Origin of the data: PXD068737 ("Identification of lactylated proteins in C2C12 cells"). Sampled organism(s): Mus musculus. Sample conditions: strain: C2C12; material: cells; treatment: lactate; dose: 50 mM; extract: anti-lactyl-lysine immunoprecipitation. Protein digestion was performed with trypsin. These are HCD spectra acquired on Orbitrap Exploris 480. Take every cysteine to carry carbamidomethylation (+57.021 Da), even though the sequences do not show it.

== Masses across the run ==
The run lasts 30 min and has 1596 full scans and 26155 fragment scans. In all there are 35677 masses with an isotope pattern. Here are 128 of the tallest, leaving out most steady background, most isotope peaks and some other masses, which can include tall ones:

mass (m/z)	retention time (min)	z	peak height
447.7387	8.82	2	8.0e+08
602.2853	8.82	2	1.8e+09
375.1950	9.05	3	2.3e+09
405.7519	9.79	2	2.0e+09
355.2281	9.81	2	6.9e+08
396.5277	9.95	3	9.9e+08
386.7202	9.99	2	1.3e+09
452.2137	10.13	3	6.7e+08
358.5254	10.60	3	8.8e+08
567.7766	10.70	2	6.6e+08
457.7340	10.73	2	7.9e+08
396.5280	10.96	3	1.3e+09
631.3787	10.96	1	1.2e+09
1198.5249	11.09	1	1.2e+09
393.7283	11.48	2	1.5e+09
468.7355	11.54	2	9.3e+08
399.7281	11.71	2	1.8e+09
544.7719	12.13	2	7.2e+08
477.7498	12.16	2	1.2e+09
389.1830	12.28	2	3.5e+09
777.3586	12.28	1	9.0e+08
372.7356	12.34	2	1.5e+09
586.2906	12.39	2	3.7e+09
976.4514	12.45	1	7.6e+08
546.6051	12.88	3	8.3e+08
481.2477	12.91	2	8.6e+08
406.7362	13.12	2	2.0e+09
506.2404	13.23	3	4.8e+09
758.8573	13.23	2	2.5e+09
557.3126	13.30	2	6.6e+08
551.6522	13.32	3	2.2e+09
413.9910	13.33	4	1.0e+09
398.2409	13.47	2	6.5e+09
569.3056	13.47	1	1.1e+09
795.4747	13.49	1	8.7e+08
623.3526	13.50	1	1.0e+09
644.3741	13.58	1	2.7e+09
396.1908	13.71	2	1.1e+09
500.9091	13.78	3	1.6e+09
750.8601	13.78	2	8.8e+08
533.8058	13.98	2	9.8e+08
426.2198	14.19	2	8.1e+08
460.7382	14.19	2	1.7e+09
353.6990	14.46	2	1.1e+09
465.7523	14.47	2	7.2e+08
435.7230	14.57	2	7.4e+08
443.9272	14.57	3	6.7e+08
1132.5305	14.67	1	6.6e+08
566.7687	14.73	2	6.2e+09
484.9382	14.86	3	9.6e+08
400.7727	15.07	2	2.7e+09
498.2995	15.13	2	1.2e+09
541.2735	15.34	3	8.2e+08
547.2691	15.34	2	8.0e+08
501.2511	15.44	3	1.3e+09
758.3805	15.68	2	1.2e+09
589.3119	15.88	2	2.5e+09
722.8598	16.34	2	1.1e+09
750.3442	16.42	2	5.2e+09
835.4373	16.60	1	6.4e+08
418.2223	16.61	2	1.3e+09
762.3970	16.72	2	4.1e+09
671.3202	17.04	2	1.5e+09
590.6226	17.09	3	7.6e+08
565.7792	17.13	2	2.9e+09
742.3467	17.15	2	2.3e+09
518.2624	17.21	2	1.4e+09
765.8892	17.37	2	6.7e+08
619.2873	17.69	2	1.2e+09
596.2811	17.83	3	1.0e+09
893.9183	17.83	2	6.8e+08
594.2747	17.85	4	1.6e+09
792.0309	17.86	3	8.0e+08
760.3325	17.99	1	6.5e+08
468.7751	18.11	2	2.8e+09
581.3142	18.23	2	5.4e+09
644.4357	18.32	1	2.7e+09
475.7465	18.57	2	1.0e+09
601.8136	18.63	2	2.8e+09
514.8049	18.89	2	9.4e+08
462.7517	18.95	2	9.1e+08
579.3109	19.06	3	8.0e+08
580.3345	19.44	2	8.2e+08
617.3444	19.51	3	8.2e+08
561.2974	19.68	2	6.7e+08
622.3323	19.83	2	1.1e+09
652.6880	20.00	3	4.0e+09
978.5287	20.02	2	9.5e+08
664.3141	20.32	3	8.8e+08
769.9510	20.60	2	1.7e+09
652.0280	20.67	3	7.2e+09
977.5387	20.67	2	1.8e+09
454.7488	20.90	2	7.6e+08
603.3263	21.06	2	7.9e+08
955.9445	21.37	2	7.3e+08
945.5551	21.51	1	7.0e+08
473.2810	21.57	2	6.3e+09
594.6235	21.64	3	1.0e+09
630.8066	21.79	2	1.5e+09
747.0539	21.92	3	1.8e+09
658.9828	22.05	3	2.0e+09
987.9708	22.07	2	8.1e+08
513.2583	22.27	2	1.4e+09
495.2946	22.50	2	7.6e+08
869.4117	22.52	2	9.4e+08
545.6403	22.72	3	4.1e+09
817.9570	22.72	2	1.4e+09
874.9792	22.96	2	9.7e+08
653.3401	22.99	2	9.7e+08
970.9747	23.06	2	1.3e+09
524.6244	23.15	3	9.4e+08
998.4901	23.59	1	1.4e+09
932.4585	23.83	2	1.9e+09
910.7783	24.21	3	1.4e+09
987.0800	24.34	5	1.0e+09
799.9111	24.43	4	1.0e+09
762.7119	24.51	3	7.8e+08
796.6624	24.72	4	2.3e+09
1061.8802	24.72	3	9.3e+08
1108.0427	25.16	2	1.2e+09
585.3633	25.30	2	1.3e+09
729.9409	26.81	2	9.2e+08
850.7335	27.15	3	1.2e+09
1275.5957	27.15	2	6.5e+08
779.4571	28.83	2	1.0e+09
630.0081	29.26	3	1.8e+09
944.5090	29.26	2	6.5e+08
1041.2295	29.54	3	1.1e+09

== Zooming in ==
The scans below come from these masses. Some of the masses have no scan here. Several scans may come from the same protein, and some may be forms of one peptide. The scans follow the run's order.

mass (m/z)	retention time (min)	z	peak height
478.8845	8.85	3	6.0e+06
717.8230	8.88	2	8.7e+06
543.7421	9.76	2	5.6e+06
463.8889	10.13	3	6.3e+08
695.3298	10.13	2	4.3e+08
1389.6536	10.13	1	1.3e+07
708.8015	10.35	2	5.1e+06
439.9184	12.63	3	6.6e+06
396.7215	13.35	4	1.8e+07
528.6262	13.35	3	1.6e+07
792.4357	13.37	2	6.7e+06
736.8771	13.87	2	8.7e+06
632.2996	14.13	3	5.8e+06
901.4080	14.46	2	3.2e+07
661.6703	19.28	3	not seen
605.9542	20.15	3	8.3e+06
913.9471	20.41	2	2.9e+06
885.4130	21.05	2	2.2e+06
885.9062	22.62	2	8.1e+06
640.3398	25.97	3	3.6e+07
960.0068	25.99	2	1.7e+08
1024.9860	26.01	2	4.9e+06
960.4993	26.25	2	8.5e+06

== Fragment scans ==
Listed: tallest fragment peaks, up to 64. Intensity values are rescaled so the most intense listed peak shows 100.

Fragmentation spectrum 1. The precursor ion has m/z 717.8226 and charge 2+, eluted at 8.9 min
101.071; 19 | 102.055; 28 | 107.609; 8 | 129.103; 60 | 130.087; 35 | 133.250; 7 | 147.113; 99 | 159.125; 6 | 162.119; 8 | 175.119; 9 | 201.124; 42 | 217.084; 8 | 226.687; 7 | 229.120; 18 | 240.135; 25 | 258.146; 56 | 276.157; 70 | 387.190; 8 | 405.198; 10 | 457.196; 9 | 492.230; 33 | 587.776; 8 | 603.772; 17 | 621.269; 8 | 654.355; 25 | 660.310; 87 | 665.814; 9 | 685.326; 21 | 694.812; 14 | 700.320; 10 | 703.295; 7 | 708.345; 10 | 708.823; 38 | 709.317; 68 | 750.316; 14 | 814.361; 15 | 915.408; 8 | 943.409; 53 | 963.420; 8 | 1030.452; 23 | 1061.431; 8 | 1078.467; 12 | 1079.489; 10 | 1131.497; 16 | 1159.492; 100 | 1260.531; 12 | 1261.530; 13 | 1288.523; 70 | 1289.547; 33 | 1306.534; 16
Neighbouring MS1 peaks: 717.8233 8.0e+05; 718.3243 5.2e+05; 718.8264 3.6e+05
ID: DLQGRDEQ(+0.98)SEEK (99%)
From: Myosin-9 (Myh9, Q8VDD5)
Annotated peaks:
  101.071 immonium Q
  102.055 immonium E
  129.103 y1-H2O
  130.087 y1-NH3
  147.113 y1
  201.124 a2
  217.084 int Q(+0.98)S
  229.120 b2
  258.146 y2-H2O
  276.157 y2
  387.190 y3-H2O
  405.198 y3
  492.230 y4
  603.772 y10^2+
  621.269 y5
  660.310 y11^2+
  685.326 b6
  708.823 precursor-H2O^2+
  709.317 precursor-NH3^2+
  750.316 y6
  814.361 b7
  943.409 b8
  1030.452 b9
  1061.431 y9-NH3
  1078.467 y9
  1131.497 a10
  1159.492 b10
  1260.531 a11
  1261.530 a11 13C
  1288.523 b11

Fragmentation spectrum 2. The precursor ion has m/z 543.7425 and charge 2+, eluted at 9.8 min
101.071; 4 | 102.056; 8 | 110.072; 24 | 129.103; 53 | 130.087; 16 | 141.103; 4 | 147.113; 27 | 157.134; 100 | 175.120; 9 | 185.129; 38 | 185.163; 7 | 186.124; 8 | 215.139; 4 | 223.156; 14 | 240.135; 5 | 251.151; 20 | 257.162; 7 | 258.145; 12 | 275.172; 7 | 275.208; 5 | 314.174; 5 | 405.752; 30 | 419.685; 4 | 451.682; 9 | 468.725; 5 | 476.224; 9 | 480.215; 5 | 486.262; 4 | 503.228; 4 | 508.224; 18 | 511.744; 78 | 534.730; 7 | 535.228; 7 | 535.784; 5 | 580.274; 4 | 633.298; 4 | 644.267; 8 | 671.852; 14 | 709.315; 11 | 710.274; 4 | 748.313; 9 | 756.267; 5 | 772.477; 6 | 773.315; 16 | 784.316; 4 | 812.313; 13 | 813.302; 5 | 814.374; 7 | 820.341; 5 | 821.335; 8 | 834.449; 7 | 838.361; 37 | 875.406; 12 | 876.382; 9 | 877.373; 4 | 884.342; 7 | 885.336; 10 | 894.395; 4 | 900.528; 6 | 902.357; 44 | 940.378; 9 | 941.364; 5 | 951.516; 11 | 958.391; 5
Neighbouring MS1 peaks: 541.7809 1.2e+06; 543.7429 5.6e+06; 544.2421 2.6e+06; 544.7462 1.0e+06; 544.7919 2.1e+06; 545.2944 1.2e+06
ID: ALEEAM(+15.99)EQK, carrying a sodium ion in place of a proton (+21.982 Da) at an undetermined site (90%)
From: Myosin-9 (Myh9, Q8VDD5)
Annotated peaks:
  101.071 immonium Q
  102.056 immonium E
  129.103 y1-H2O
  130.087 y1-NH3
  147.113 y1
  157.134 a2
  185.129 b2
  257.162 y2-H2O
  258.145 y2-NH3
  275.172 y2
  314.174 b3
  419.685 y7-CH4SO^2+
  451.682 y7^2+
  476.224 y8-CH4SO^2+
  508.224 y8^2+
  511.744 precursor-CH4SO^2+
  535.228 precursor-NH3^2+
  580.274 y5-CH4SO
  644.267 y5
  709.315 y6-CH4SO
  748.313 b7-CH4SO
  773.315 y6
  784.316 a7
  812.313 b7
  838.361 y7-CH4SO
  884.342 y7-H2O
  885.336 y7-NH3
  902.357 y7
  940.378 b8

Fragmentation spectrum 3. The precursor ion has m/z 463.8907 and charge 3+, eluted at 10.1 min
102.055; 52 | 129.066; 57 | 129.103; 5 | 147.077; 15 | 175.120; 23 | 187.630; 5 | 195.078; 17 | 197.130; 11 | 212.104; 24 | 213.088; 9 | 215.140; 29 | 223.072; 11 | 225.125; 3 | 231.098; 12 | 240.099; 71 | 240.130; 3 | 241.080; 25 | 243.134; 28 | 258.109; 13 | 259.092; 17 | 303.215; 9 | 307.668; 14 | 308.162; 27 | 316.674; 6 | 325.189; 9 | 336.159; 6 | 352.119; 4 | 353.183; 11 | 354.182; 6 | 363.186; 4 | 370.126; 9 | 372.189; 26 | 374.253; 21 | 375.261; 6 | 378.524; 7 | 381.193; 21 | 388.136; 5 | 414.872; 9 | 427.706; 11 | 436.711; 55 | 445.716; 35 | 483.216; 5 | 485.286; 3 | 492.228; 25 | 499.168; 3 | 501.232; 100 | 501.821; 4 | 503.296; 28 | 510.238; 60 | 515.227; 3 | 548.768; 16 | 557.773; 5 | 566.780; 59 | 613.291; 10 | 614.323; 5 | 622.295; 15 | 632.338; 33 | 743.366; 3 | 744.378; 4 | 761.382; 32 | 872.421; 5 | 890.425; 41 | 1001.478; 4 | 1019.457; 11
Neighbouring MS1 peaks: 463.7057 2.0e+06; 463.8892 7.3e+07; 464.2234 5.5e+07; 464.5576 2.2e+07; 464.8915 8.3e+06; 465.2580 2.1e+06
ID: EQLEEEEEAKR (99%)
From: Myosin-9 (Myh9, Q8VDD5)
Annotated peaks:
  102.055 a1
  175.120 y1
  187.630 y3^2+
  215.140 int LE-CO
  225.125 int LE-H2O
  231.098 int EE-CO
  240.099 b2-H2O
  241.080 b2-NH3
  243.134 int LE
  258.109 b2
  259.092 int EE
  303.215 y2
  307.668 y5-H2O^2+
  308.162 y5-NH3^2+
  316.674 y5^2+
  353.183 b3-H2O
  370.126 int EEE-H2O
  372.189 y6-H2O^2+
  374.253 y3
  381.193 y6^2+
  388.136 int EEE
  436.711 y7-H2O^2+
  445.716 y7^2+
  485.286 y4-H2O
  501.232 y8-H2O^2+
  503.296 y4
  510.238 y8^2+
  557.773 y9-H2O^2+
  566.780 y9^2+
  614.323 y5-H2O
  622.295 y10-NH3^2+
  632.338 y5
  743.366 y6-H2O
  761.382 y6
  872.421 y7-H2O
  890.425 y7

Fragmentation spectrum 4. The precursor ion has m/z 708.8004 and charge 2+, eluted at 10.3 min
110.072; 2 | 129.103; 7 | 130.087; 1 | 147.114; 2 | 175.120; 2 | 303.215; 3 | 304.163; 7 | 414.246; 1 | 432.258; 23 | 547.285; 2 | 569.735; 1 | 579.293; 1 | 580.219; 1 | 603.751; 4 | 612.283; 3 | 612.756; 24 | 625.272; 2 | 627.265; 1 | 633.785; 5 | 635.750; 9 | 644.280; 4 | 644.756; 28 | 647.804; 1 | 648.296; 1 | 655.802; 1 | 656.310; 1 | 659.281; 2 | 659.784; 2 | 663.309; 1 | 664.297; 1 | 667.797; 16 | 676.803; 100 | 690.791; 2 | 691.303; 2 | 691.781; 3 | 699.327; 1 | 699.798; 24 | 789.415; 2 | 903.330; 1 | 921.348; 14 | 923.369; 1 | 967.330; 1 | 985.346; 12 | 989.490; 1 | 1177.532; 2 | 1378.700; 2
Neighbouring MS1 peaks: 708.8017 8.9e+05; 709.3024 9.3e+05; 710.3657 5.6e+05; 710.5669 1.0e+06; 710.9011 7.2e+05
ID: EM(+15.99)EAELEDERK with a sodium ion in place of a proton (+21.982 Da); the site is not settled (90%)
From: Myosin-9 (Myh9, Q8VDD5)
Annotated peaks:
  129.103 y1-H2O
  130.087 y1-NH3
  147.114 y1
  303.215 y2
  414.246 y3-H2O
  432.258 y3
  547.285 y4
  635.750 b10^2+
  676.803 precursor-CH4SO^2+
  699.798 precursor-H2O^2+
  789.415 y6
  921.348 b8-CH4SO
  967.330 b8-H2O
  985.346 b8
  989.490 y8

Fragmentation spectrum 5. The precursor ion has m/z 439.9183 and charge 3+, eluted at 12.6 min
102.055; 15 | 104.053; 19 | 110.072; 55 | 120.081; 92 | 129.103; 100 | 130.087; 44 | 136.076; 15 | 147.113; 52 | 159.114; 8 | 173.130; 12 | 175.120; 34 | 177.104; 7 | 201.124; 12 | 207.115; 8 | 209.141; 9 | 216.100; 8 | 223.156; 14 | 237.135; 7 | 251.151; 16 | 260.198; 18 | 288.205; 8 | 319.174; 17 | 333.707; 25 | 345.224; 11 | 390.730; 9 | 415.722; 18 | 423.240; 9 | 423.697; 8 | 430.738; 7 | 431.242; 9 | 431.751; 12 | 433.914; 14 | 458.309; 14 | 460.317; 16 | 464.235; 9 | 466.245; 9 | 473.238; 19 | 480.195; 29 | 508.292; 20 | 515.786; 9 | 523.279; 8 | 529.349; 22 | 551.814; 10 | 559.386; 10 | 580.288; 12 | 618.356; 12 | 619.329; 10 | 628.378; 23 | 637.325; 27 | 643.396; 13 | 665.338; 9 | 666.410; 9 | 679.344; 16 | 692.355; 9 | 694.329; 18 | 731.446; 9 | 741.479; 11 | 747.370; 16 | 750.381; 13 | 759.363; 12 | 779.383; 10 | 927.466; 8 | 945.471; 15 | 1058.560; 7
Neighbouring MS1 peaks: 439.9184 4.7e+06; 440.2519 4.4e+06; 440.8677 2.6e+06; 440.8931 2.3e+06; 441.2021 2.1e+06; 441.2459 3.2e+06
ID: SKREQ(+0.98)EVSILK (95%)
From: Myosin-9 (Myh9, Q8VDD5)
Annotated peaks:
  102.055 immonium E
  129.103 y1-H2O
  130.087 y1-NH3
  147.113 y1
  260.198 y2
  433.914 precursor-H2O^3+
  460.317 y4
  464.235 b8-H2O^2+
  473.238 b8^2+
  551.814 y9^2+
  559.386 y5
  759.363 b6
  927.466 b8-H2O
  945.471 b8
  1058.560 b9

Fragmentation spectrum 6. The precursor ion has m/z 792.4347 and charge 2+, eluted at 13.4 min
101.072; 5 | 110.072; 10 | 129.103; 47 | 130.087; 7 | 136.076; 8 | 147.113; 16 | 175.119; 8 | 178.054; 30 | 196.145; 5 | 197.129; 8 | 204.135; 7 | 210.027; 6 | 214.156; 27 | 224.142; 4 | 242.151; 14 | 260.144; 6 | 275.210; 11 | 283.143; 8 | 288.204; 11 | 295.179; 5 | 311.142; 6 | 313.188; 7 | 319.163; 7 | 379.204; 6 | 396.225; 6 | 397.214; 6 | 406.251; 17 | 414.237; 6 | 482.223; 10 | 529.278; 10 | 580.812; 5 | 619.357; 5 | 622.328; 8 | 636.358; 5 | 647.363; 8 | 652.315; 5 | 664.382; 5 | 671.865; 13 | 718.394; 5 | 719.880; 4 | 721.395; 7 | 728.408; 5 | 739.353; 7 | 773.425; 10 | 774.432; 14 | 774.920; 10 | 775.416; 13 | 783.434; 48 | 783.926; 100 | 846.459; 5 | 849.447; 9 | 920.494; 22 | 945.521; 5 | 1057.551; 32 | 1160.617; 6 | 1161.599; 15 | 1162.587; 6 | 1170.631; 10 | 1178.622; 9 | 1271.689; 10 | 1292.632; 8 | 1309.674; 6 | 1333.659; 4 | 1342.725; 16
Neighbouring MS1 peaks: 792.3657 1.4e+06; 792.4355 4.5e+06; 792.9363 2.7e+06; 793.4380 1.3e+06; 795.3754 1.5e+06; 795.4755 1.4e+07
ID: QIATLHAQVTDMKK (99%)
From: Myosin-9 (Myh9, Q8VDD5)
Annotated peaks:
  101.072 a1
  110.072 immonium H
  129.103 y1-H2O
  130.087 y1-NH3
  147.113 y1
  214.156 a2
  224.142 b2-H2O
  242.151 b2
  260.144 int MK
  275.210 y2
  295.179 b3-H2O
  313.188 b3
  396.225 b4-H2O
  397.214 b4-NH3
  406.251 y3
  414.237 b4
  529.278 y9^2+
  580.812 b11-H2O^2+
  622.328 y5
  664.382 b6
  671.865 y12^2+
  718.394 b7-NH3
  721.395 y6
  728.408 y13^2+
  783.434 precursor-H2O^2+
  783.926 precursor-NH3^2+
  846.459 b8-NH3
  849.447 y7
  920.494 y8
  945.521 b9-NH3
  1057.551 y9
  1160.617 b11-H2O
  1161.599 b11-NH3
  1170.631 y10
  1178.622 b11
  1271.689 y11
  1292.632 b12-NH3
  1309.674 b12
  1342.725 y12

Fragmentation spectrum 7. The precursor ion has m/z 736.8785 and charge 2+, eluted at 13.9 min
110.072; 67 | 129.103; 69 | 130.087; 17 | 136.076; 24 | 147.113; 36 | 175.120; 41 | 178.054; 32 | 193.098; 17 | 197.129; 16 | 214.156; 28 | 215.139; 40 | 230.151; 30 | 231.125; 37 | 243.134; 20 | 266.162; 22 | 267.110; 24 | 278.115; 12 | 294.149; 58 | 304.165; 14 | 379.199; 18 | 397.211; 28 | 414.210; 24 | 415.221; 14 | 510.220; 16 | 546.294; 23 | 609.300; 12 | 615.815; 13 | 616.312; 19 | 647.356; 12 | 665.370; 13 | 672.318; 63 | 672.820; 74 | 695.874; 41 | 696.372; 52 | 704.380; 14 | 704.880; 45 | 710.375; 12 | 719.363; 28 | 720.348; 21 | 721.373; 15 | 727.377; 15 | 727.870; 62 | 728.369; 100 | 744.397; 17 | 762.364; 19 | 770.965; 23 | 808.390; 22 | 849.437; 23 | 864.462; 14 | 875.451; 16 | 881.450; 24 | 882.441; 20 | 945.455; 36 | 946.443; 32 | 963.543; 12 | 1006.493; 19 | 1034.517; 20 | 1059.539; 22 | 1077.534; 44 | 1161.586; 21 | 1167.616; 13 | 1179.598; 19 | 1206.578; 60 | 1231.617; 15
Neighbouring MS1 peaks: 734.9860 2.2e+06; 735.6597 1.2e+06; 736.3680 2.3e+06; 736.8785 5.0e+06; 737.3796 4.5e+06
ID: Q(+0.98)IATLHAQVTDM(+15.99)K (98%)
From: Myosin-9 (Myh9, Q8VDD5)
Annotated peaks:
  110.072 immonium H
  129.103 y1-H2O
  130.087 y1-NH3
  147.113 y1
  215.139 a2
  230.151 y2-CH4SO
  243.134 b2
  294.149 y2
  397.211 b4-H2O
  415.221 b4
  510.220 y4
  609.300 y5
  615.815 y11^2+
  616.312 y11^2+ 13C
  647.356 b6-H2O
  665.370 b6
  704.880 precursor-CH4SO^2+
  719.363 b7-NH3
  727.870 precursor-H2O^2+
  728.369 precursor-NH3^2+
  744.397 y7-CH4SO
  808.390 y7
  864.462 b8
  881.450 y8-CH4SO
  945.455 y8
  963.543 b9
  1161.586 b11-H2O
  1179.598 b11

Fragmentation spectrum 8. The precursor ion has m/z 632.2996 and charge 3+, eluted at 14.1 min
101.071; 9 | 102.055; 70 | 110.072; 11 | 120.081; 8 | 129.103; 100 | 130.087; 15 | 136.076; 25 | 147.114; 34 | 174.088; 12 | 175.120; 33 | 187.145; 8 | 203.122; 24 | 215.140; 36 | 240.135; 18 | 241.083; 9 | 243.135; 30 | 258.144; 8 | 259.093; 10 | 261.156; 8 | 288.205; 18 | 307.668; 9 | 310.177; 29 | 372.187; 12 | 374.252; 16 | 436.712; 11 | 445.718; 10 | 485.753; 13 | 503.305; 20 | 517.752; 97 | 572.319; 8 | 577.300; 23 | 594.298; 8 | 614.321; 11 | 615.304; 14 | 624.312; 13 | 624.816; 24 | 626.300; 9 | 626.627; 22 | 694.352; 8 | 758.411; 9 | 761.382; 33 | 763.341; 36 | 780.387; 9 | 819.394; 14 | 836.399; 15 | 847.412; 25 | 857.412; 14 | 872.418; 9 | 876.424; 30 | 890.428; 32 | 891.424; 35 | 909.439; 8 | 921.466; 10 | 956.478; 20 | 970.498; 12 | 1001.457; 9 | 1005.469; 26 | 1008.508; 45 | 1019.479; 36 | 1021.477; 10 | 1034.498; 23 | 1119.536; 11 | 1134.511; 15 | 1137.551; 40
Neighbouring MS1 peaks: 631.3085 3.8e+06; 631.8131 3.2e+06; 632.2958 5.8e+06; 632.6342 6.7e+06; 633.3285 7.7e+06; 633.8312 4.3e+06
Against scan 3, this peptide measures about 505.23 Da heavier. Shared peaks include scan 3's y1, y3, y6, y7 and y7^2+. Moved by the same mass: scan 3's b2 to 763.341 (b6 here).
ID: NSFREQ(+0.98)LEEEEEAKR (70%) / N(+0.98)SFREQLEEEEEAKR (25%)
The site of the modification is ambiguous.
From: Myosin-9 (Myh9, Q8VDD5)
Annotated peaks for the leading candidate:
  102.055 immonium E
  120.081 immonium F
  174.088 a2
  175.120 y1
  307.668 y5-H2O^2+
  372.187 y6-H2O^2+
  374.252 y3
  436.712 y7-H2O^2+
  445.718 y7^2+
  626.300 precursor-H2O^3+
  626.627 precursor-NH3^3+
  761.382 y6
  763.341 b6
  847.412 y13^2+
  872.418 y7-H2O
  876.424 b7
  890.428 y7
  891.424 y7 13C
  1001.457 y8-H2O
  1005.469 b8
  1134.511 b9

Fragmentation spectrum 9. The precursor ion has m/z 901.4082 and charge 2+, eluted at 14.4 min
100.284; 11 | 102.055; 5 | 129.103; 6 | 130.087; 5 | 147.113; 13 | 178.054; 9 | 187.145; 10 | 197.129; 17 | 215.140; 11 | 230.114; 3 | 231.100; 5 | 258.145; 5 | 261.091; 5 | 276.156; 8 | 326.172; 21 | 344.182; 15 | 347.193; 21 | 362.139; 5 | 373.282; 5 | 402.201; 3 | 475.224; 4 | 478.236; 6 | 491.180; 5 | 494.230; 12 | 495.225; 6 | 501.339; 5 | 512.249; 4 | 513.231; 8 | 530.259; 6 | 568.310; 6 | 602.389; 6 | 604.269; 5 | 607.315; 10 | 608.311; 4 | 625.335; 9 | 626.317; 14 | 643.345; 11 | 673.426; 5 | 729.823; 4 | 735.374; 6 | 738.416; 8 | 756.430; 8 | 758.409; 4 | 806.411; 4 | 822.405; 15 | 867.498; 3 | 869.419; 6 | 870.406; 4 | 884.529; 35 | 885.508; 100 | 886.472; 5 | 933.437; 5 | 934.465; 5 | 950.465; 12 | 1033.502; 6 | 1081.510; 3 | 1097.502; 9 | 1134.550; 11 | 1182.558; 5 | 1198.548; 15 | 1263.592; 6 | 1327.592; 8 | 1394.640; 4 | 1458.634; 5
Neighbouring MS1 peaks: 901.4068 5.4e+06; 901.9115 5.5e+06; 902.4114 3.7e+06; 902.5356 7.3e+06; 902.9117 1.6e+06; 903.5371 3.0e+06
ID: LTEMETM(+15.99)QSQLM(+15.99)AEK (99%)
From: Myosin-9 (Myh9, Q8VDD5)
Annotated peaks:
  102.055 immonium E
  129.103 y1-H2O
  130.087 y1-NH3
  147.113 y1
  187.145 a2
  197.129 b2-H2O
  215.140 b2
  258.145 y2-H2O
  276.156 y2
  326.172 b3-H2O
  344.182 b3
  347.193 y3
  362.139 int TEM
  475.224 b4
  491.180 int TEME
  494.230 y4
  604.269 b5
  607.315 y5
  729.823 y12^2+
  735.374 y6
  758.409 y7-CH4SO
  822.405 y7
  886.472 y8-CH4SO
  933.437 y8-NH3
  950.465 y8
  1033.502 y9-CH4SO
  1097.502 y9
  1134.550 y10-CH4SO
  1198.548 y10
  1263.592 y11-CH4SO
  1327.592 y11
  1394.640 y12-CH4SO
  1458.634 y12

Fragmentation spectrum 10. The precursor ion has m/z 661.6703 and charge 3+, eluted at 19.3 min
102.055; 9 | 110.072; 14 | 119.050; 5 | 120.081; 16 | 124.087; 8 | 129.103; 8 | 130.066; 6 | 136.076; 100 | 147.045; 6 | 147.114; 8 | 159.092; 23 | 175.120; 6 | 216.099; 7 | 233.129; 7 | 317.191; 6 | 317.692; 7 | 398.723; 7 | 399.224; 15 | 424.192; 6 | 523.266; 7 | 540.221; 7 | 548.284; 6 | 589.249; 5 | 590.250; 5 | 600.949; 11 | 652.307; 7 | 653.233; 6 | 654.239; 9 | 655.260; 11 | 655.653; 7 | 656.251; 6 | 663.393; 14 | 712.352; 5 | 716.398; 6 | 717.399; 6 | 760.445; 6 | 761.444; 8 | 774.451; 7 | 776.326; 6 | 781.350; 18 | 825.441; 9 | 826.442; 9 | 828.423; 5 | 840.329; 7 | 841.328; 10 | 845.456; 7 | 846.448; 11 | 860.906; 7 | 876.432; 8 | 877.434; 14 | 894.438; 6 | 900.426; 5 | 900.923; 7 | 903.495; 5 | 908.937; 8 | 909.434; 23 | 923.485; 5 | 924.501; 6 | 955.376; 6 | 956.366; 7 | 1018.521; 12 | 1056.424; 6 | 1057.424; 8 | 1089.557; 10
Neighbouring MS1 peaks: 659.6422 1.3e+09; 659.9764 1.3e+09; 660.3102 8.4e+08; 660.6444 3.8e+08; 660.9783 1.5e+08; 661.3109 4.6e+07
ID: HSQAVEELADQ(+0.98)LEQTKR (95%)
From: Myosin-9 (Myh9, Q8VDD5)
Annotated peaks:
  102.055 immonium E
  110.072 immonium H
  175.120 y1
  424.192 b4
  523.266 b5
  652.307 b6
  774.451 y6
  781.350 b7
  876.432 b8-H2O
  894.438 b8
  903.495 y7
  1018.521 y8
  1089.557 y9

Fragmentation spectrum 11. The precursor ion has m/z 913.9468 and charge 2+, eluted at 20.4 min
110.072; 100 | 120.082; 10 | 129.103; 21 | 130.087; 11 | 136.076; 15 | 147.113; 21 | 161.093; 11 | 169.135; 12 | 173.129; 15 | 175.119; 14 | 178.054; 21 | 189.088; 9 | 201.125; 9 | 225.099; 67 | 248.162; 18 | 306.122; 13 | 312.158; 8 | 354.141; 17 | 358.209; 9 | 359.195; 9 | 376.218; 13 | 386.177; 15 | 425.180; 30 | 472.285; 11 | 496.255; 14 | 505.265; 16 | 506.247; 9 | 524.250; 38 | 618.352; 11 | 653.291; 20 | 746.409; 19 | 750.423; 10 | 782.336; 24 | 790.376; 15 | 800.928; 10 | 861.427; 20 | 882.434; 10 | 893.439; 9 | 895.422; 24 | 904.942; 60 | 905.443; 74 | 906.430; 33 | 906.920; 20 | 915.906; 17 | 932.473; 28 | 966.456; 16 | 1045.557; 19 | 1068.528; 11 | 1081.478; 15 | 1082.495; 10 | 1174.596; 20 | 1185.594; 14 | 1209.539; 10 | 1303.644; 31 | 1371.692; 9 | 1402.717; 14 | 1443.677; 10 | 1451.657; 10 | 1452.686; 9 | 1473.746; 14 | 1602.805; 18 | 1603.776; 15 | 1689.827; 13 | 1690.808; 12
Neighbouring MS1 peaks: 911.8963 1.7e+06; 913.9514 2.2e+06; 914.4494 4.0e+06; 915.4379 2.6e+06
ID: HSQ(+0.98)AVEELADQLEQTK (99%)
From: Myosin-9 (Myh9, Q8VDD5)
Annotated peaks:
  110.072 immonium H
  129.103 y1-H2O
  130.087 y1-NH3
  147.113 y1
  225.099 b2
  248.162 y2
  354.141 b3
  358.209 y3-H2O
  359.195 y3-NH3
  376.218 y3
  425.180 b4
  496.255 a5
  505.265 y4
  524.250 b5
  618.352 y5
  653.291 b6
  746.409 y6
  782.336 b7
  790.376 b14^2+
  861.427 y7
  895.422 b8
  904.942 precursor-H2O^2+
  905.443 precursor-NH3^2+
  932.473 y8
  966.456 b9
  1045.557 y9
  1081.478 b10
  1174.596 y10
  1209.539 b11
  1303.644 y11
  1402.717 y12
  1451.657 b13
  1473.746 y13
  1602.805 y14
  1689.827 y15

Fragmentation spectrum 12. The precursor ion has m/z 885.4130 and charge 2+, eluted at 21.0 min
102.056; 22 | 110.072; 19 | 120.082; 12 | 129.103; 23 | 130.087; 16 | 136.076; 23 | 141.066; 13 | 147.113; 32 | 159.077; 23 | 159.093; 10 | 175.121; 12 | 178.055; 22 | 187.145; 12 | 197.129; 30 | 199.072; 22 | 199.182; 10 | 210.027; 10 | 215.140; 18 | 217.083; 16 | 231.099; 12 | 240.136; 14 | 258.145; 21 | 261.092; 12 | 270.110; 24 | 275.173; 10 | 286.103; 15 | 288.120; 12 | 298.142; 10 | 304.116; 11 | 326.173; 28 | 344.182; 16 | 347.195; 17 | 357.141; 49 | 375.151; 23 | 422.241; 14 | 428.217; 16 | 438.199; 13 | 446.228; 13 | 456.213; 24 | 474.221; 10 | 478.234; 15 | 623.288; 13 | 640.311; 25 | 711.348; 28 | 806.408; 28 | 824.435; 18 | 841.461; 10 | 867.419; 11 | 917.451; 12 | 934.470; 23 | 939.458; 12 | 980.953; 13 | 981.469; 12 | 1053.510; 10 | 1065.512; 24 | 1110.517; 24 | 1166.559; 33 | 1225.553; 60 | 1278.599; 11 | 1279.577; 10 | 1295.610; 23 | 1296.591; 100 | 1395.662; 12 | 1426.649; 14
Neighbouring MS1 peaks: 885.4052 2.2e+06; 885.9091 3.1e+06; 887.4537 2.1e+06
Compared with scan 9, this peptide measures about 31.99 Da lighter. The peaks in common include that scan's b2, b3, y1 and y3. Moved by the same mass: scan 9's y9 to 1065.512, y10 to 1166.559, y11 to 1295.610, y12 to 1426.649.
ID: LTEMETMQSQLMAEK (99%)
From: Myosin-9 (Myh9, Q8VDD5)
Annotated peaks:
  102.056 immonium E
  129.103 y1-H2O
  130.087 y1-NH3
  147.113 y1
  187.145 a2
  197.129 b2-H2O
  215.140 b2
  258.145 y2-H2O
  326.173 b3-H2O
  344.182 b3
  347.195 y3
  478.234 y4
  806.408 y7
  917.451 y8-NH3
  934.470 y8
  1065.512 y9
  1166.559 y10
  1295.610 y11
  1426.649 y12

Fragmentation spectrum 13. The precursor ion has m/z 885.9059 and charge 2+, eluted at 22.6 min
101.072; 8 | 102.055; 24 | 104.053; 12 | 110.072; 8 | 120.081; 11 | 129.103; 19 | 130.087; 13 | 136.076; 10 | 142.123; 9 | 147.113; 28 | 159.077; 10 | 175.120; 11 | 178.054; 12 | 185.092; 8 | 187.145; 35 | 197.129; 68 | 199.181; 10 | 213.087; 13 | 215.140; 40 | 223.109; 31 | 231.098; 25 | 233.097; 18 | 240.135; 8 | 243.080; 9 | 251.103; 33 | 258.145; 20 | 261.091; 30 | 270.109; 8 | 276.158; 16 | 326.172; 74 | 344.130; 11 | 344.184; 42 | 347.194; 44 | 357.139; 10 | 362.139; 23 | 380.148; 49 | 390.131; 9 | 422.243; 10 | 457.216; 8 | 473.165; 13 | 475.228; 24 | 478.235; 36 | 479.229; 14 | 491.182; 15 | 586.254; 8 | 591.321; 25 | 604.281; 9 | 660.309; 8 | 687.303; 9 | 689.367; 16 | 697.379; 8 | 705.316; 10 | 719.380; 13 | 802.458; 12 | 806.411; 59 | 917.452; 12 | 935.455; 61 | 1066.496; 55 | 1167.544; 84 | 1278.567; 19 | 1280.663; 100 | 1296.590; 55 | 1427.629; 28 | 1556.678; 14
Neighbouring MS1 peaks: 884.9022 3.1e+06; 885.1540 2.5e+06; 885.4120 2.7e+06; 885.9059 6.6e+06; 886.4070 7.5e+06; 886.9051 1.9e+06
Relative to scan 12, the neutral mass is about 0.99 Da heavier. The peaks in common include that scan's b2, b3, y1, y3, y4 and y7. Shifted by that mass: scan 12's y8 to 935.455, y9 to 1066.496, y10 to 1167.544, y11 to 1296.590, y12 to 1427.629.
ID: LTEMETMQ(+0.98)SQLMAEK (99%)
From: Myosin-9 (Myh9, Q8VDD5)
Annotated peaks:
  101.072 immonium Q
  102.055 immonium E
  104.053 immonium M
  129.103 y1-H2O
  130.087 y1-NH3
  147.113 y1
  187.145 a2
  197.129 b2-H2O
  213.087 int TE-H2O
  215.140 b2
  231.098 int TE
  233.097 int TM
  243.080 int EM-H2O
  258.145 y2-H2O
  261.091 int EM
  276.158 y2
  326.172 b3-H2O
  344.130 int TEM-H2O
  344.184 b3
  347.194 y3
  362.139 int TEM
  457.216 b4-H2O
  475.228 b4
  478.235 y4
  491.182 int TEME
  586.254 b5-H2O
  591.321 y5
  687.303 b6-H2O
  705.316 b6
  719.380 y6
  806.411 y7
  917.452 y8-H2O
  935.455 y8
  1066.496 y9
  1167.544 y10
  1278.567 y11-H2O
  1296.590 y11
  1427.629 y12
  1556.678 y13

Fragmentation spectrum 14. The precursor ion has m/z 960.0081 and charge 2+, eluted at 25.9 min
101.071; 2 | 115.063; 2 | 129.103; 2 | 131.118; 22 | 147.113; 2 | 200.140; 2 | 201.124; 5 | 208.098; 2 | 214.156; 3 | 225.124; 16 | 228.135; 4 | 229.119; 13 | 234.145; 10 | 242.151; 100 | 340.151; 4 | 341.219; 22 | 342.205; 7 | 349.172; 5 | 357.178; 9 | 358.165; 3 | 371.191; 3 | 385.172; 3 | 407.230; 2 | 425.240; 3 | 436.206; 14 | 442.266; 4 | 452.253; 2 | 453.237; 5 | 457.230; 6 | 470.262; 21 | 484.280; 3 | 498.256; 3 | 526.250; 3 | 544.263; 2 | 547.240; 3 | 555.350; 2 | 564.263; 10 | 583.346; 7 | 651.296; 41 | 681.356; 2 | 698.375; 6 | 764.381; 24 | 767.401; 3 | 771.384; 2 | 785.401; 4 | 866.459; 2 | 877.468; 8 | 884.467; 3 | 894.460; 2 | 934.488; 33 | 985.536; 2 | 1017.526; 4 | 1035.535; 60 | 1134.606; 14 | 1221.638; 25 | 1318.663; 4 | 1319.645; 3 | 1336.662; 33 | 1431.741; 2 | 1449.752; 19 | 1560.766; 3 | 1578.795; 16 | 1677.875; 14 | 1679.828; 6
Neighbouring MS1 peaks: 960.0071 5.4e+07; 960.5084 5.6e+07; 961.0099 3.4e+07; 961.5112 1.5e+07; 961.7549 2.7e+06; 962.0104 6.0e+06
ID: LQVELDSVTGLLSQSDSK (99%)
From: Myosin-9 (Myh9, Q8VDD5)
Annotated peaks:
  101.071 immonium Q
  129.103 y1-H2O
  147.113 y1
  200.140 int QV-CO
  201.124 int VT
  214.156 a2
  225.124 b2-NH3
  228.135 int QV
  229.119 int VE
  234.145 y2
  242.151 b2
  340.151 int ELD-H2O
  341.219 b3
  342.205 int VEL
  349.172 y3
  357.178 int QVE
  358.165 int ELD
  436.206 y4
  442.266 a4
  452.253 b4-H2O
  453.237 b4-NH3
  457.230 int VELD
  470.262 b4
  547.240 y5-NH3
  555.350 a5
  564.263 y5
  583.346 b5
  651.296 y6
  698.375 b6
  764.381 y7
  767.401 b7-H2O
  785.401 b7
  866.459 b8-H2O
  877.468 y8
  884.467 b8
  894.460 y17-H2O^2+
  934.488 y9
  1017.526 y10-H2O
  1035.535 y10
  1134.606 y11
  1221.638 y12
  1318.663 y13-H2O
  1319.645 y13-NH3
  1336.662 y13
  1431.741 y14-H2O
  1449.752 y14
  1578.795 y15

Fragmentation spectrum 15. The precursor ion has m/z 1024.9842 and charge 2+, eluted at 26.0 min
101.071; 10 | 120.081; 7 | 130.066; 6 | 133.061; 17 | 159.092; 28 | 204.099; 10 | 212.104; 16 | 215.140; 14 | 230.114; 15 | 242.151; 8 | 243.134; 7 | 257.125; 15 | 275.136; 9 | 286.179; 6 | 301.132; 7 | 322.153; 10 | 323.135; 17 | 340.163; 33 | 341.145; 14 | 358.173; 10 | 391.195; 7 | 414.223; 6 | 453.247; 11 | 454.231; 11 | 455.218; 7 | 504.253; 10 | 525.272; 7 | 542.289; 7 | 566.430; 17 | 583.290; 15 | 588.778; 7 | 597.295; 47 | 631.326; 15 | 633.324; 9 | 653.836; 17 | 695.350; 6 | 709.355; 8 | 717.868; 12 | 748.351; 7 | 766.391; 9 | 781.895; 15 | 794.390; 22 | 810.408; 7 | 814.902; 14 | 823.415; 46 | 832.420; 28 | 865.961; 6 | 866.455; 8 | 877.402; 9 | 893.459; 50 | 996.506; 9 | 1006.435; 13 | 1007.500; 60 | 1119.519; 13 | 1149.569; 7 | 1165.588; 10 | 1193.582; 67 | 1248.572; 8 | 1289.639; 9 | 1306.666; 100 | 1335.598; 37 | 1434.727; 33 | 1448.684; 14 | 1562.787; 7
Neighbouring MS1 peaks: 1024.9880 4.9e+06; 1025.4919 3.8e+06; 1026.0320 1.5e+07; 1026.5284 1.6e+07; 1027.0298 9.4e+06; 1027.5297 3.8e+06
ID: ELETQISELQ(+0.98)EDLESER (90%)
From: Myosin-9 (Myh9, Q8VDD5)
Annotated peaks:
  101.071 immonium Q
  215.140 a2
  243.134 b2
  391.195 y3
  455.218 b4-H2O
  633.324 y5
  748.351 y6
  877.402 y7
  1006.435 y8
  1119.519 y9
  1248.572 y10
  1335.598 y11
  1448.684 y12

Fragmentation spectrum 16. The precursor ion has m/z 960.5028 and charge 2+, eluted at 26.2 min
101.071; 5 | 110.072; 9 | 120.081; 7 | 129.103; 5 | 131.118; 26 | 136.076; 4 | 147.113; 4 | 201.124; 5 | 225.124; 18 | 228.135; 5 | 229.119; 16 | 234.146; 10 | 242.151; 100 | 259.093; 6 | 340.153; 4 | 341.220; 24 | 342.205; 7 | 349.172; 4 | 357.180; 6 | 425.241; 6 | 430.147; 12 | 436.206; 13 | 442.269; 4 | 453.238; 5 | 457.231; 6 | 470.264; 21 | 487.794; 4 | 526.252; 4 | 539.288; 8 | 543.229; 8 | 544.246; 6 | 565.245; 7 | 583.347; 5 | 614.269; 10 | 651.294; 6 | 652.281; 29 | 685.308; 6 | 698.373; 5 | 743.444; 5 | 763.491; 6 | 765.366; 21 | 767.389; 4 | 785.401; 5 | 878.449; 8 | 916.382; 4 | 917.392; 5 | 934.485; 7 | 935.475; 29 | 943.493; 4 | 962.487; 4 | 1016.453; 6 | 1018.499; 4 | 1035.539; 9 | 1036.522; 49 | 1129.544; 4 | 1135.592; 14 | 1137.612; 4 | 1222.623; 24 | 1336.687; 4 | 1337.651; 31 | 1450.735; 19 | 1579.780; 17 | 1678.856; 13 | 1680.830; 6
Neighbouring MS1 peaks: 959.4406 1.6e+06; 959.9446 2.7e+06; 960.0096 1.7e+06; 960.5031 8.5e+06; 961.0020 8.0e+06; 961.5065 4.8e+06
Compared with scan 14, this peptide measures about 0.99 Da heavier. Recurring here: scan 14's b4, b5, b6, b7, y1, y2, y3 and y4. Shifted by that mass: that scan's y5 to 565.245, y6 to 652.281, y7 to 765.366, y8 to 878.449, y9 to 935.475.
ID: LQVELDSVTGLLSQ(+0.98)SDSK (99%)
From: Myosin-9 (Myh9, Q8VDD5)
Annotated peaks:
  101.071 immonium Q
  129.103 y1-H2O
  147.113 y1
  201.124 int VT
  225.124 b2-NH3
  228.135 int QV
  229.119 int VE
  234.146 y2
  242.151 b2
  341.220 b3
  342.205 int VEL
  349.172 y3
  357.180 int QVE
  436.206 y4
  442.269 a4
  453.238 b4-NH3
  457.231 int VELD
  470.264 b4
  565.245 y5
  583.347 b5
  652.281 y6
  698.373 b6
  765.366 y7
  767.389 b7-H2O
  785.401 b7
  878.449 y8
  935.475 y9
  1036.522 y10
  1135.592 y11
  1137.612 b11-H2O
  1222.623 y12
  1337.651 y13
  1450.735 y14
  1579.780 y15
  1678.856 y16

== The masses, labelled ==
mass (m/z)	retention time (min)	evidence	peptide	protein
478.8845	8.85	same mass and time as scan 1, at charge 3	DLQGRDEQ(+0.98)SEEK	Myh9
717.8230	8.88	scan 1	DLQGRDEQ(+0.98)SEEK	Myh9
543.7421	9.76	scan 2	ALEEAM(+15.99)EQK + a sodium ion in place of a proton (+21.982 Da) (site open)	Myh9
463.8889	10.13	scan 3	EQLEEEEEAKR	Myh9
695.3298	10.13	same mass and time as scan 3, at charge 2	EQLEEEEEAKR	Myh9
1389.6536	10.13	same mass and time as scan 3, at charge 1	EQLEEEEEAKR	Myh9
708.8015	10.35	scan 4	EM(+15.99)EAELEDERK with a sodium ion in place of a proton (+21.982 Da) (unlocalised)	Myh9
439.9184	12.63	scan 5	SKREQ(+0.98)EVSILK	Myh9
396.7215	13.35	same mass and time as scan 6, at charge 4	QIATLHAQVTDMKK	Myh9
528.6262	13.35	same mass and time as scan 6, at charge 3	QIATLHAQVTDMKK	Myh9
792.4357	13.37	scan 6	QIATLHAQVTDMKK	Myh9
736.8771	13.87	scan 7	Q(+0.98)IATLHAQVTDM(+15.99)K	Myh9
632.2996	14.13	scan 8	NSFREQ(+0.98)LEEEEEAKR (site uncertain)	Myh9
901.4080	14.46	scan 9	LTEMETM(+15.99)QSQLM(+15.99)AEK	Myh9
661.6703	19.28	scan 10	HSQAVEELADQ(+0.98)LEQTKR	Myh9
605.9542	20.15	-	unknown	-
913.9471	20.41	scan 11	HSQ(+0.98)AVEELADQLEQTK	Myh9
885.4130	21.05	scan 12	LTEMETMQSQLMAEK	Myh9
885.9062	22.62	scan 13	LTEMETMQ(+0.98)SQLMAEK	Myh9
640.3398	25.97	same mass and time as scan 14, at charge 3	LQVELDSVTGLLSQSDSK	Myh9
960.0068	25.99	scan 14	LQVELDSVTGLLSQSDSK	Myh9
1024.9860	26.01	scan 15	ELETQISELQ(+0.98)EDLESER	Myh9
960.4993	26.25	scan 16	LQVELDSVTGLLSQ(+0.98)SDSK	Myh9

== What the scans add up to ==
- Scans 1, 2, 3, 4, 5, 6, 7, 8, 9, 10, 11, 12, 13, 14, 15 and 16: 13 peptides of Myosin-9 (Myh9, Q8VDD5). These scans cover residues 868-882, 1108-1124, 1163-1173, 1194-1210, 1278-1295, 1339-1353, 1358-1371, 1484-1492, 1572-1583 and 1593-1603 of its 1960 residues.